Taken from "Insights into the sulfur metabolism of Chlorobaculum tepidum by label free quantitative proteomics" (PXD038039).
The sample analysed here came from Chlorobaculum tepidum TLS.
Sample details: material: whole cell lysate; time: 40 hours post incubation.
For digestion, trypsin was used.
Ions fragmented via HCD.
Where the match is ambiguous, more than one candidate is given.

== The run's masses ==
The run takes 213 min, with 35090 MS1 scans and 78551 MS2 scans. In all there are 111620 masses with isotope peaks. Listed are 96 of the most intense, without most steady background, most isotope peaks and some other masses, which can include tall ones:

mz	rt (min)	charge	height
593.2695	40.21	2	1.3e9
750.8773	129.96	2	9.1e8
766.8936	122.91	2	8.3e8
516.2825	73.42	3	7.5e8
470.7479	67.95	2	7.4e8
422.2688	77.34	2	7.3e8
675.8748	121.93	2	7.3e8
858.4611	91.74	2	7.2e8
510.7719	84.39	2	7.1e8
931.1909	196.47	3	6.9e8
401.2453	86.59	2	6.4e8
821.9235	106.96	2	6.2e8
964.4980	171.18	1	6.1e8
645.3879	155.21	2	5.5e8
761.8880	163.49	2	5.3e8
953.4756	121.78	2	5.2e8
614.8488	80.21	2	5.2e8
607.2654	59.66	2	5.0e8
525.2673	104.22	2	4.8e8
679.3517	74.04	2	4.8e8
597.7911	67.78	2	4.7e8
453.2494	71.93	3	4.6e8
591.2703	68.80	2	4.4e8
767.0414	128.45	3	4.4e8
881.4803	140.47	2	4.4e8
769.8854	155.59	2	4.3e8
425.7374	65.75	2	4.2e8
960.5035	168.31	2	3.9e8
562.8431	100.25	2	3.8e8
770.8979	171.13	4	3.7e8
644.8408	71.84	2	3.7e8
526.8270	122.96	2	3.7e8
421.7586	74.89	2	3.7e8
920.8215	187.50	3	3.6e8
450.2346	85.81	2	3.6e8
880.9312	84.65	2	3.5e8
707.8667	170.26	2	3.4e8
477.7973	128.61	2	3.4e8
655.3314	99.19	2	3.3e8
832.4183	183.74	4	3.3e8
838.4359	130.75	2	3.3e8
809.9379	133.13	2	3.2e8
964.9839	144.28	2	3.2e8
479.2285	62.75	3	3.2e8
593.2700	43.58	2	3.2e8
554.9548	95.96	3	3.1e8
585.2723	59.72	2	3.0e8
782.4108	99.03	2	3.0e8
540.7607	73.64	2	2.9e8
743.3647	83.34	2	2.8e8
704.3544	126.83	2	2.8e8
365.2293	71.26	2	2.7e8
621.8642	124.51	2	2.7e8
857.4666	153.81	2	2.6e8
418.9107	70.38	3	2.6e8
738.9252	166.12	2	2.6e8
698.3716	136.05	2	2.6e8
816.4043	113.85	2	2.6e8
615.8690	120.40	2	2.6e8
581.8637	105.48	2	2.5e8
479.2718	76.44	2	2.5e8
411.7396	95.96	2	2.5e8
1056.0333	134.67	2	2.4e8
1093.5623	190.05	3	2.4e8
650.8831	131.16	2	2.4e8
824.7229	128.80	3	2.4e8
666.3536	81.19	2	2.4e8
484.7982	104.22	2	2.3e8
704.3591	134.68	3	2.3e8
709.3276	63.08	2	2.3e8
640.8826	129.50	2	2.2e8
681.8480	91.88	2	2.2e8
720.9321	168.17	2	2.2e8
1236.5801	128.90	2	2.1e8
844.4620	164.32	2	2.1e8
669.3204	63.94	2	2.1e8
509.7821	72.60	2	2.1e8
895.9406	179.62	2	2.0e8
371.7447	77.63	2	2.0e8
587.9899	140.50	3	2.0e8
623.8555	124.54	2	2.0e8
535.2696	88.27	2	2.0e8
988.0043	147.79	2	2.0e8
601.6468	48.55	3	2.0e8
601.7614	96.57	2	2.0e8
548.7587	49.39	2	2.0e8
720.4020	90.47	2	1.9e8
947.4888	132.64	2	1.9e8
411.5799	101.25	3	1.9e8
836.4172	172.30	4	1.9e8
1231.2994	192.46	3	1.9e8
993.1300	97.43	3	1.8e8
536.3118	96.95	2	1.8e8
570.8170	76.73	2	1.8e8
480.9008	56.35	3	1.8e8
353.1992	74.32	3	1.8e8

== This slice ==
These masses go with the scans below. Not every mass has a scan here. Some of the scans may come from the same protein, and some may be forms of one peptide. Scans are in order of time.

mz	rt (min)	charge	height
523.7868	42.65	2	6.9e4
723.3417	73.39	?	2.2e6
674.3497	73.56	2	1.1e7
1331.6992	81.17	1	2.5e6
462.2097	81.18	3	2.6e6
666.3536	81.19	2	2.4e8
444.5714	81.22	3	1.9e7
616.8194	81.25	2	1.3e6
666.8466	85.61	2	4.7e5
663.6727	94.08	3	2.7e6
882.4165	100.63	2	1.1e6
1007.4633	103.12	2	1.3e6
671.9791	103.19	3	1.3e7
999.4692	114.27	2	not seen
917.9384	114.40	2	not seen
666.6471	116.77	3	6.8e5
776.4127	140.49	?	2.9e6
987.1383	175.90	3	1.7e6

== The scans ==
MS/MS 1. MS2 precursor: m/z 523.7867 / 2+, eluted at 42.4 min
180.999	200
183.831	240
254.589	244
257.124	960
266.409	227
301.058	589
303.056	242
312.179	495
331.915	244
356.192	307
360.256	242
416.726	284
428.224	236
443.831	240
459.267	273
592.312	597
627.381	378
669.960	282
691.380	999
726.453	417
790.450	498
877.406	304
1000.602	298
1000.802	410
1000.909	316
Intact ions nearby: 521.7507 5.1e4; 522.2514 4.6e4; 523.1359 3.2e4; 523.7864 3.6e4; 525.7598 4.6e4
Sequence: AGQVVAM[Oxidation]QVK
Confidence in the match: very likely, 85%
From: Co-chaperonin GroES (groES, Q8KF03)
Fragment assignments:
| m/z | ion |
|---|---|
| 691.380 | y6 |
| 257.124 | b3 |
| 592.312 | y5 |
| 790.450 | y7 |
| 726.453 | y7-64 |
| 627.381 | y6-64 |
| 356.192 | b4 |

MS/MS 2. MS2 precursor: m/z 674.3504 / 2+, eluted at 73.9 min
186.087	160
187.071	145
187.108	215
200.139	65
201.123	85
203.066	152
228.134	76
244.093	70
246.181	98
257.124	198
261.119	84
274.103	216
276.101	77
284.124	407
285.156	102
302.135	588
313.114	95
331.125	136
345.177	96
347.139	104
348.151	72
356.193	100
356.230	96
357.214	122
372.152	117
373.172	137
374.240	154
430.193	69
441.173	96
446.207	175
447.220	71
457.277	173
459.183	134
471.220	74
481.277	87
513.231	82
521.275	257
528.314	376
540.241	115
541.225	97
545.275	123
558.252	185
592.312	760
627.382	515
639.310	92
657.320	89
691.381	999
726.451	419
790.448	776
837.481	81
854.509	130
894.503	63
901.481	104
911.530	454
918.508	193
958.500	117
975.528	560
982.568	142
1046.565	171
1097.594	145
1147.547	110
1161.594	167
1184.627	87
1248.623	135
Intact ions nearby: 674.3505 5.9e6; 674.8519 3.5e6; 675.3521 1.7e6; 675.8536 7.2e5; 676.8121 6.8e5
Compared with scan 1, the neutral mass is about 301.13 Da heavier. The peaks in common include scan 1's y5, y6 and y7. Moved by the same mass: that scan's b3 to 558.252 (b6 here), b4 to 657.320 (b7 here).
Sequence: VSDAGQVVAM[Oxidation]QVK
Confidence in the match: near certain, 99%
From: Co-chaperonin GroES (groES, Q8KF03)
Fragment assignments:
| m/z | ion |
|---|---|
| 691.381 | y6 |
| 790.448 | y7 |
| 592.312 | y5 |
| 302.135 | b3 |
| 975.528 | y9 |
| 627.382 | y6-64 |
| 911.530 | y9-64 |
| 726.451 | y7-64 |
| 284.124 | b3-18 |
| 528.314 | y5-64 |
| 521.275 | y4 |
| 274.103 | internal-SDA |
| 187.108 | b2 |
| 257.124 | internal-AGQ |
| 918.508 | y8 |
| 558.252 | b6 |
| 446.207 | internal-VAM[Oxidation]Q |
| 457.277 | y4-64 |
| 1046.565 | y10 |
| 1161.594 | y11 |
| 186.087 | internal-GQ |
| 374.240 | y3 |
| 203.066 | internal-SD |
| 187.071 | internal-DA |
| 1097.594 | y11-64 |
| 982.568 | y10-64 |
| 373.172 | b4 |
| 331.125 | internal-SDAG |
| 1248.623 | y12 |
| 854.509 | y8-64 |
| 357.214 | y3-17 |
| 372.152 | internal-DAGQ |
| 958.500 | y9-17 |
| 540.241 | b6-18 |
| 347.139 | internal-AM[Oxidation]Q |
| 901.481 | y8-17 |
| 285.156 | internal-GQV |
| 356.193 | internal-AGQV |
| 246.181 | y2 |
| 541.225 | b6-17 |
| 345.177 | a4 |
| 356.230 | y3-18 |
| 639.310 | b7-18 |
| 657.320 | b7 |
| 1184.627 | y12-64 |
| 276.101 | internal-M[Oxidation]Q |
| 228.134 | internal-QV |
| 244.093 | internal-DAG |
| 430.193 | b5 |
| 200.139 | internal-QV-28 |

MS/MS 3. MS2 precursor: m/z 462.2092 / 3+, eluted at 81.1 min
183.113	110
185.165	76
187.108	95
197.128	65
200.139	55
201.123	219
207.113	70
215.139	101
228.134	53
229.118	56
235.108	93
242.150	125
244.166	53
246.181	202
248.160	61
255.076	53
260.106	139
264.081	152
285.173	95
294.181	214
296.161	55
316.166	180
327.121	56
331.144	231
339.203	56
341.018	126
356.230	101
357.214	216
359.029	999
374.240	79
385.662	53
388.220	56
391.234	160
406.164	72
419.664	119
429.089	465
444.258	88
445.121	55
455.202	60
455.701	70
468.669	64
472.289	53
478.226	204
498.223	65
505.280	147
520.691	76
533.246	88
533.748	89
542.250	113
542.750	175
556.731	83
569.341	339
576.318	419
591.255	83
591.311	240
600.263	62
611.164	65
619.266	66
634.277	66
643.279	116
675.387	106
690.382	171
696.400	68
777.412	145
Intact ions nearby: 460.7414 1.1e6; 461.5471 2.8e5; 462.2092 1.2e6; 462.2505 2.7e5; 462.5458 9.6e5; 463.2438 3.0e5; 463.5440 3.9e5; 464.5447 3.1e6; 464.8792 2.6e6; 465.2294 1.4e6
Relative to scan 2, the neutral mass is about 36.92 Da heavier. Shared peaks include that scan's b2, y2 and y3.
Sequence: VSDAGQVVAMQVK with an iron(III) ion in place of three protons (+52.911 Da); the site is not settled
Confidence in the match: very likely, 90%
From: Co-chaperonin GroES (groES, Q8KF03)
Fragment assignments:
| m/z | ion |
|---|---|
| 576.318 | y5 |
| 357.214 | y3-17 |
| 246.181 | y2 |
| 505.280 | y4 |
| 643.279 | y12^2 |
| 675.387 | y6 |
| 356.230 | y3-18 |
| 187.108 | b2 |
| 374.240 | y3 |
| 611.164 | b6 |

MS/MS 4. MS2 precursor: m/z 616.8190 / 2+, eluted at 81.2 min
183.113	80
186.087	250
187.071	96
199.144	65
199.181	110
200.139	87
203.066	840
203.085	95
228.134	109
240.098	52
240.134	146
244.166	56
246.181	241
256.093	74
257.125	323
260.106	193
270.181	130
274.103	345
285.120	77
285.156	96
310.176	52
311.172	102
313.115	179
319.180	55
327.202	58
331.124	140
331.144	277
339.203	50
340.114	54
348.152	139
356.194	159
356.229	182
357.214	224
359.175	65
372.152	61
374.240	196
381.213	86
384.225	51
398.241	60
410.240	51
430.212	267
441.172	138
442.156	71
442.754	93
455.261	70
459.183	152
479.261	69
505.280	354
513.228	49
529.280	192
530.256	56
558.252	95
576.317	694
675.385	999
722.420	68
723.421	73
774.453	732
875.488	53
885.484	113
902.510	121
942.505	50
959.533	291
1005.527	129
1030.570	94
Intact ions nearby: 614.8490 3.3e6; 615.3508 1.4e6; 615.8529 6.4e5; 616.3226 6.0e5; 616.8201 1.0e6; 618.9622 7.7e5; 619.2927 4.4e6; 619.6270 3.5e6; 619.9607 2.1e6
Relative to scan 2, the neutral mass is about 115.06 Da lighter. Shared peaks include that scan's y2 and y3. Shifted by that mass: that scan's y6 to 576.317 (y5 here), y7 to 675.385 (y6 here).
Sequence: SDAGQVVAMQVK
Confidence in the match: near certain, 99%
From: Co-chaperonin GroES (groES, Q8KF03)
Fragment assignments:
| m/z | ion |
|---|---|
| 675.385 | y6 |
| 203.066 | b2 |
| 774.453 | y7 |
| 576.317 | y5 |
| 505.280 | y4 |
| 274.103 | b3 |
| 257.125 | internal-AGQ |
| 959.533 | y9 |
| 331.144 | internal-AMQ |
| 430.212 | internal-VAMQ |
| 186.087 | internal-GQ |
| 246.181 | y2 |
| 357.214 | y3-17 |
| 374.240 | y3 |
| 260.106 | internal-MQ |
| 356.229 | y3-18 |
| 313.115 | b4-18 |
| 356.194 | internal-AGQV |
| 459.183 | b5 |
| 331.124 | b4 |
| 441.172 | b5-18 |
| 270.181 | internal-VVA |
| 902.510 | y8 |
| 885.484 | y8-17 |
| 228.134 | internal-QV |
| 187.071 | internal-DA |
| 285.156 | internal-GQV |
| 203.085 | internal-AM |
| 558.252 | b6 |
| 1030.570 | y10 |
| 200.139 | internal-QV-28 |
| 256.093 | b3-18 |
| 442.156 | b5-17 |
| 199.144 | internal-VV |
| 359.175 | internal-MQV |
| 372.152 | internal-DAGQ |
| 398.241 | internal-QVVA |
| 327.202 | internal-QVV |
| 530.256 | a6 |
| 384.225 | internal-GQVV |
| 942.505 | y9-17 |

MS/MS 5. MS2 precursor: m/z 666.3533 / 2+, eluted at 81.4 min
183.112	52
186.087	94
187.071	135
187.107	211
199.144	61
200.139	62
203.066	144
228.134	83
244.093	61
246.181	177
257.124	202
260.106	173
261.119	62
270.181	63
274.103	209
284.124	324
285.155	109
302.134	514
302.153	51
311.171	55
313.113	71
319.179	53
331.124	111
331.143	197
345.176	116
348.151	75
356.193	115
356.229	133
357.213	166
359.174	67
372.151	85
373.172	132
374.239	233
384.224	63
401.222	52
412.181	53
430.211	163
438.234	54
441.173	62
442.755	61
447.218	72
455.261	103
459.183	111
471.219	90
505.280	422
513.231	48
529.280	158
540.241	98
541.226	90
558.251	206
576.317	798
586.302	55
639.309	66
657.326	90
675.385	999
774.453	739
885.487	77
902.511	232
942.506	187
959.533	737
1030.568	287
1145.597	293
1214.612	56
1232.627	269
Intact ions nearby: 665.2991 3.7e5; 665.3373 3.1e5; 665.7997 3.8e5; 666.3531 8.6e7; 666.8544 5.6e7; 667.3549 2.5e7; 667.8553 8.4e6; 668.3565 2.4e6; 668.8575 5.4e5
Compared with scan 2, this peptide measures about 15.99 Da lighter. The peaks in common include that scan's b2, b3, b4, b6, y2 and y3. Shifted by that mass: that scan's y4 to 505.280, y5 to 576.317, y6 to 675.385, y7 to 774.453, y8 to 902.511.
Sequence: VSDAGQVVAMQVK
Confidence in the match: near certain, 99%
From: Co-chaperonin GroES (groES, Q8KF03)
Fragment assignments:
| m/z | ion |
|---|---|
| 675.385 | y6 |
| 576.317 | y5 |
| 774.453 | y7 |
| 959.533 | y9 |
| 302.134 | b3 |
| 505.280 | y4 |
| 284.124 | b3-18 |
| 1145.597 | y11 |
| 1030.568 | y10 |
| 1232.627 | y12 |
| 374.239 | y3 |
| 902.511 | y8 |
| 187.107 | b2 |
| 274.103 | internal-SDA |
| 558.251 | b6 |
| 257.124 | internal-AGQ |
| 331.143 | internal-AMQ |
| 942.506 | y9-17 |
| 246.181 | y2 |
| 260.106 | internal-MQ |
| 357.213 | y3-17 |
| 430.211 | internal-VAMQ |
| 203.066 | internal-SD |
| 187.071 | internal-DA |
| 356.229 | y3-18 |
| 373.172 | b4 |
| 345.176 | a4 |
| 356.193 | internal-AGQV |
| 331.124 | internal-SDAG |
| 285.155 | internal-GQV |
| 540.241 | b6-18 |
| 186.087 | internal-GQ |
| 541.226 | b6-17 |
| 372.151 | internal-DAGQ |
| 228.134 | internal-QV |
| 885.487 | y8-17 |
| 359.174 | internal-MQV |
| 639.309 | b7-18 |
| 270.181 | internal-VVA |
| 384.224 | internal-GQVV |
| 200.139 | internal-QV-28 |
| 199.144 | internal-VV |
| 244.093 | internal-DAG |
| 1214.612 | y12-18 |
| 412.181 | b5-18 |
| 401.222 | internal-VVAM |
| 302.153 | internal-VAM |

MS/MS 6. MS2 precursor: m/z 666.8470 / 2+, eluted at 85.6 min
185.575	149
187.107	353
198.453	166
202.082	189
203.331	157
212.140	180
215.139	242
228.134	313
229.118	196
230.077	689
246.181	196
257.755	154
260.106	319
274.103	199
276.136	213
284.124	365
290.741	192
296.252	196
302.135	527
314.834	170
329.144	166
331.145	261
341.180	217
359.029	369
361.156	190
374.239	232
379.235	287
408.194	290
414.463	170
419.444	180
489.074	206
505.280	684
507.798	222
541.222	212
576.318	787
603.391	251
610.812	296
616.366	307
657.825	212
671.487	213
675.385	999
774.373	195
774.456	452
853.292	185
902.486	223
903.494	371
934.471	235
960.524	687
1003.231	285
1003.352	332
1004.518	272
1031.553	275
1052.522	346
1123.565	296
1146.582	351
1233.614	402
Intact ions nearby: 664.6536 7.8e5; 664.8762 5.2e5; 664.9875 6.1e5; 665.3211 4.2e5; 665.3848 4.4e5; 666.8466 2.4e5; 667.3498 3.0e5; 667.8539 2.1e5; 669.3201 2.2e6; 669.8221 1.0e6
Relative to scan 5, the neutral mass is about 0.99 Da heavier. The peaks in common include scan 5's b2, b3, y2, y3, y4, y5, y6 and y7. Shifted by that mass: that scan's y8 to 903.494, y9 to 960.524, y10 to 1031.553, y11 to 1146.582, y12 to 1233.614.
Sequence: VSDAGQ[Deamidated]VVAMQVK
Confidence in the match: near certain, 99%
From: Co-chaperonin GroES (groES, Q8KF03)
Fragment assignments:
| m/z | ion |
|---|---|
| 675.385 | y6 |
| 576.318 | y5 |
| 960.524 | y9 |
| 505.280 | y4 |
| 302.135 | b3 |
| 774.456 | y7 |
| 1233.614 | y12 |
| 903.494 | y8 |
| 284.124 | b3-18 |
| 187.107 | b2 |
| 1146.582 | y11 |
| 260.106 | internal-MQ |
| 228.134 | internal-QV |
| 1031.553 | y10 |
| 331.145 | internal-AMQ |
| 374.239 | y3 |
| 541.222 | b6-18 |
| 274.103 | internal-SDA |
| 229.118 | internal-Q[Deamidated]V |
| 246.181 | y2 |

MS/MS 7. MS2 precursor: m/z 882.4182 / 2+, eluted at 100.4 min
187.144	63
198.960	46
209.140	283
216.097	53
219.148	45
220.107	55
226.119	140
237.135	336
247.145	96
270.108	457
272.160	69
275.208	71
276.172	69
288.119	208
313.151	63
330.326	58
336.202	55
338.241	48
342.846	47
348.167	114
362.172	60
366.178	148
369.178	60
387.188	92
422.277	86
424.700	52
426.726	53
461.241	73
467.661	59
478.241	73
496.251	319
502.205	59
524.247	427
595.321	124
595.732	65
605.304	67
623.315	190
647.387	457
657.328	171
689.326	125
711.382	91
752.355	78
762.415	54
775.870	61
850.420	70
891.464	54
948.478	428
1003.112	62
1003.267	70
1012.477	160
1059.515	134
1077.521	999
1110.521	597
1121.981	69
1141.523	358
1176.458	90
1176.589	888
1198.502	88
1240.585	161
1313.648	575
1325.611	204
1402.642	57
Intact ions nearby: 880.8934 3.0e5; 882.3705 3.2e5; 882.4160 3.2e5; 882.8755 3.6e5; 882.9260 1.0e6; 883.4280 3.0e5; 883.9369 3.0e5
Sequence: GTEVHVEGEDYLIM[Oxidation]R
Confidence in the match: near certain, 99%
From: Co-chaperonin GroES (groES, Q8KF03)
Fragment assignments:
| m/z | ion |
|---|---|
| 1077.521 | y9-64 |
| 1176.589 | y10-64 |
| 1313.648 | y11-64 |
| 647.387 | y5-64 |
| 270.108 | b3-18 |
| 948.478 | y8-64 |
| 524.247 | b5 |
| 1141.523 | y9 |
| 496.251 | a5 |
| 288.119 | b3 |
| 623.315 | b6 |
| 657.328 | y11-64^2 |
| 1240.585 | y10 |
| 1012.477 | y8 |
| 366.178 | internal-EVH |
| 689.326 | y11^2 |
| 595.321 | a6 |
| 348.167 | internal-EVH-18 |
| 387.188 | b4 |
| 711.382 | y5 |
| 1198.502 | b11-18 |
| 752.355 | b7 |
| 850.420 | prec-64^2 |
| 605.304 | b6-18 |
| 369.178 | b4-18 |
| 336.202 | internal-VHV |
| 762.415 | y6-64 |

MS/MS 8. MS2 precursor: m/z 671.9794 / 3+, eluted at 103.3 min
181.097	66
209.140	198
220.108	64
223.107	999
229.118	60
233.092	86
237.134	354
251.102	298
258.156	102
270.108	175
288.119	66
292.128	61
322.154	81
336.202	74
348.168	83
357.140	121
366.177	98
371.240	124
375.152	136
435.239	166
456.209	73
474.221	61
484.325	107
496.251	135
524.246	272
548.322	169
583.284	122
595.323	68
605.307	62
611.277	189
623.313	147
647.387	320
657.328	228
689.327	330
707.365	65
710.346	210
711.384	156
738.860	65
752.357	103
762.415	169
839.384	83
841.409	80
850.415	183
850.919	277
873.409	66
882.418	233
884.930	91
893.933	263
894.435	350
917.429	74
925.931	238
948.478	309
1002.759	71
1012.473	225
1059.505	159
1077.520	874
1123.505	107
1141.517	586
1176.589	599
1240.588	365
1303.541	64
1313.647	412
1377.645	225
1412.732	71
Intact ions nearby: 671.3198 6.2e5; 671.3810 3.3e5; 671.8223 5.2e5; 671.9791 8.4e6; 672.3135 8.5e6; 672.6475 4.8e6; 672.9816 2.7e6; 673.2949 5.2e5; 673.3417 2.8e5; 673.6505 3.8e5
Compared with scan 7, the neutral mass is about 250.09 Da heavier. The peaks in common include scan 7's y5, y8, y9, y10 and y11^2. Moved by the same mass: that scan's b6 to 873.409 (b8 here).
Sequence: YSGTEVHVEGEDYLIM[Oxidation]R
Confidence in the match: near certain, 99%
From: Co-chaperonin GroES (groES, Q8KF03)
Fragment assignments:
| m/z | ion |
|---|---|
| 223.107 | a2 |
| 1077.520 | y9-64 |
| 1176.589 | y10-64 |
| 1141.517 | y9 |
| 1313.647 | y11-64 |
| 1240.588 | y10 |
| 894.435 | y16-64^2+i |
| 689.327 | y11^2 |
| 647.387 | y5-64 |
| 948.478 | y8-64 |
| 251.102 | b2 |
| 850.919 | y15-64^2+i |
| 893.933 | y16-64^2 |
| 925.931 | y16^2 |
| 882.418 | y15^2 |
| 657.328 | y11-64^2 |
| 1012.473 | y8 |
| 1377.645 | y11 |
| 850.415 | y15-64^2 |
| 270.108 | internal-GTE-18 |
| 762.415 | y6-64 |
| 548.322 | y4 |
| 435.239 | y3 |
| 711.384 | y5 |
| 375.152 | internal-SGTE |
| 371.240 | y3-64 |
| 484.325 | y4-64 |
| 1123.505 | y9-18 |
| 258.156 | y2-64 |
| 366.177 | internal-EVH |
| 233.092 | b2-18 |
| 348.168 | internal-EVH-18 |
| 322.154 | y2 |
| 336.202 | internal-VHV |
| 873.409 | b8 |
| 288.119 | internal-GTE |
| 738.860 | y12^2 |
| 1303.541 | b12 |

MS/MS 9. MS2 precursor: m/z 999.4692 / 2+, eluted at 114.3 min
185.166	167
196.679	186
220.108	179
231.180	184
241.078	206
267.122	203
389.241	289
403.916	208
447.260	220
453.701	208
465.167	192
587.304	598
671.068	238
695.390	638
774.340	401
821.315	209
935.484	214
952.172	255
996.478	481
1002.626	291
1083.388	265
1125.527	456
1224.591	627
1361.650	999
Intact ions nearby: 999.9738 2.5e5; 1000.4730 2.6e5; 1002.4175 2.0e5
Relative to scan 8, this peptide measures about 15.99 Da lighter. Shifted by that mass: that scan's y5 to 695.390, y8 to 996.478, y9 to 1125.527, y10 to 1224.591, y11 to 1361.650.
Sequence: YSGTEVHVEGEDYLIMR
Confidence in the match: very likely, 90%
From: Co-chaperonin GroES (groES, Q8KF03)
Fragment assignments:
| m/z | ion |
|---|---|
| 1361.650 | y11 |
| 695.390 | y5 |
| 1224.591 | y10 |
| 996.478 | y8 |
| 1125.527 | y9 |
| 774.340 | b7 |

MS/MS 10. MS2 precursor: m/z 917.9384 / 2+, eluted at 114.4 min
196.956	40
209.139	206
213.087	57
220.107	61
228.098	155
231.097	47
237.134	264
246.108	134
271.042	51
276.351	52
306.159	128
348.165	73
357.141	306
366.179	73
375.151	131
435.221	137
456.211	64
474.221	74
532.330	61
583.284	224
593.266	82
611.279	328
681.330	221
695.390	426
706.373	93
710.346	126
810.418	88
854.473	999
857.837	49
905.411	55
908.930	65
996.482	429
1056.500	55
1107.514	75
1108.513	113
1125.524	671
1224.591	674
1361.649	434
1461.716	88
Against scan 9, the neutral mass is about 163.06 Da lighter. Recurring here: that scan's y5, y8, y9, y10 and y11. Moved by the same mass: that scan's b7 to 611.279 (b6 here).
Sequence: SGTEVHVEGEDYLIMR
Confidence in the match: near certain, 99%
From: Co-chaperonin GroES (groES, Q8KF03)
Fragment assignments:
| m/z | ion |
|---|---|
| 1224.591 | y10 |
| 1125.524 | y9 |
| 1361.649 | y11 |
| 996.482 | y8 |
| 695.390 | y5 |
| 611.279 | b6 |
| 357.141 | b4-18 |
| 237.134 | internal-VH |
| 583.284 | a6 |
| 681.330 | y11^2 |
| 209.139 | internal-VH-28 |
| 228.098 | b3-18 |
| 246.108 | b3 |
| 375.151 | b4 |
| 306.159 | y2 |
| 710.346 | b7 |
| 810.418 | y6 |
| 593.266 | b6-18 |
| 1107.514 | y9-18 |
| 474.221 | b5 |
| 348.165 | internal-EVH-18 |
| 366.179 | internal-EVH |
| 908.930 | prec-18^2 |
| 456.211 | b5-18 |
| 532.330 | y4 |
| 213.087 | internal-TE-18 |
| 231.097 | internal-TE |

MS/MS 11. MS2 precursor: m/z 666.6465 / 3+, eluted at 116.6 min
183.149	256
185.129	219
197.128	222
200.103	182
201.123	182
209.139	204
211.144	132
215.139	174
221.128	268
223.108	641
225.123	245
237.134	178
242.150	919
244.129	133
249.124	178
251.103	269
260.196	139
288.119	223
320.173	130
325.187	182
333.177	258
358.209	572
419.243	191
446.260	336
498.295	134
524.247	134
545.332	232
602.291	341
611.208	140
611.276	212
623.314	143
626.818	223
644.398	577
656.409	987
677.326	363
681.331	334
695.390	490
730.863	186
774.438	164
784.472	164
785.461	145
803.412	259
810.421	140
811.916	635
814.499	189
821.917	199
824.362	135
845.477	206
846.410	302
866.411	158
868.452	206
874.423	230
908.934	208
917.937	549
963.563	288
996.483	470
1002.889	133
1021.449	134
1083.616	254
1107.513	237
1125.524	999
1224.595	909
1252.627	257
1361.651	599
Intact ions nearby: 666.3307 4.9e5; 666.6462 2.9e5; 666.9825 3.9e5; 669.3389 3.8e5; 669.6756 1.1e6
Same neutral mass as scan 9, in a different charge state, but 2 min later. The peaks in common include that scan's y5, y8, y9, y10 and y11.
Sequence: YSGTEVHVEGEDYLIMR
Confidence in the match: near certain, 99%
From: Co-chaperonin GroES (groES, Q8KF03)
Fragment assignments:
| m/z | ion |
|---|---|
| 1125.524 | y9 |
| 1224.595 | y10 |
| 223.108 | a2 |
| 1361.651 | y11 |
| 917.937 | y16^2 |
| 695.390 | y5 |
| 996.483 | y8 |
| 681.331 | y11^2 |
| 251.103 | b2 |
| 1107.513 | y9-18 |
| 874.423 | y15^2 |
| 288.119 | internal-GTE |
| 908.934 | y16-18^2 |
| 419.243 | y3 |
| 730.863 | y12^2 |
| 810.421 | y6 |
Further peaks fit a co-eluting peptide: YRLEDM[Oxidation]ENDGIVVLGEK (3+, m/z 665.99): b2 320.173, y3 333.177, y4 446.260, y5 545.332, y6 644.398, b5 677.326, y8 814.499, b6 824.362

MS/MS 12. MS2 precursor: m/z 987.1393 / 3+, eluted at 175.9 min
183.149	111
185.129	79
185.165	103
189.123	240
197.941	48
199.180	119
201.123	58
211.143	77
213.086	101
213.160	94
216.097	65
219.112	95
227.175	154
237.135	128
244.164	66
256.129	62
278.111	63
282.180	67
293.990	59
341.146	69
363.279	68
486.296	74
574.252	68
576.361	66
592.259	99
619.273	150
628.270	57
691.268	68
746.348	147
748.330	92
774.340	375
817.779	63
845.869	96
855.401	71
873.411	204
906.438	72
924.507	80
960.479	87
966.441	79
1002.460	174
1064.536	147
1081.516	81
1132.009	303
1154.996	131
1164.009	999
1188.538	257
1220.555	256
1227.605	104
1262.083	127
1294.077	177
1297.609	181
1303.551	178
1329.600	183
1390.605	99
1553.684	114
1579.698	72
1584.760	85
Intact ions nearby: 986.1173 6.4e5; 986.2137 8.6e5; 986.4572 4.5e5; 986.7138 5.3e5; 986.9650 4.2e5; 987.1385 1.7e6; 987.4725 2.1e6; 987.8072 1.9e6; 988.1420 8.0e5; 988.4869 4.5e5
Sequence: YSGTEVHVEGEDYLIM[Oxidation]RESDIFAILG
Confidence in the match: very likely, 90%
From: Co-chaperonin GroES (groES, Q8KF03)
Fragment assignments:
| m/z | ion |
|---|---|
| 1164.009 | b20^2 |
| 774.340 | b7 |
| 1188.538 | b11 |
| 1220.555 | b21^2 |
| 189.123 | y2 |
| 873.411 | b8 |
| 1329.600 | b23^2 |
| 1303.551 | b12 |
| 1294.077 | b22^2 |
| 1002.460 | b9 |
| 227.175 | internal-LI |
| 619.273 | b6-18 |
| 746.348 | a7 |
| 1154.996 | b20-18^2 |
| 237.135 | internal-VH |
| 199.180 | internal-LI-28 |
| 219.112 | internal-FA |
| 185.129 | internal-AI |
| 1579.698 | b14 |
| 855.401 | b8-18 |

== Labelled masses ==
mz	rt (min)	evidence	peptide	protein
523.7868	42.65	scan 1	AGQVVAM[Oxidation]QVK	groES
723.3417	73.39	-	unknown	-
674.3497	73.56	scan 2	VSDAGQVVAM[Oxidation]QVK	groES
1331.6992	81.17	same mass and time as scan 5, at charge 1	VSDAGQVVAMQVK	groES
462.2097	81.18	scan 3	VSDAGQVVAMQVK plus an iron(III) ion in place of three protons (+52.911 Da), site not determined	groES
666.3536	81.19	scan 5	VSDAGQVVAMQVK	groES
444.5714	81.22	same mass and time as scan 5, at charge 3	VSDAGQVVAMQVK	groES
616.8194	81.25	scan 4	SDAGQVVAMQVK	groES
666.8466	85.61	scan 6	VSDAGQ[Deamidated]VVAMQVK	groES
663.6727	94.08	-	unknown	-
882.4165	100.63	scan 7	GTEVHVEGEDYLIM[Oxidation]R	groES
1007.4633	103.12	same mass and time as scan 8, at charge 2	YSGTEVHVEGEDYLIM[Oxidation]R	groES
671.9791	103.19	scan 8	YSGTEVHVEGEDYLIM[Oxidation]R	groES
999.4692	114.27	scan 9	YSGTEVHVEGEDYLIMR	groES
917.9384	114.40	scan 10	SGTEVHVEGEDYLIMR	groES
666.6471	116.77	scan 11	YSGTEVHVEGEDYLIMR	groES
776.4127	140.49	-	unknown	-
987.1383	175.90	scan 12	YSGTEVHVEGEDYLIM[Oxidation]RESDIFAILG	groES

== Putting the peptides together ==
- Scans 1, 2, 3, 4, 5, 6, 7, 8, 9, 10, 11 and 12: 7 peptides of Co-chaperonin GroES (groES, Q8KF03). These scans cover residues 48-60 and 70-95 of its 95 residues.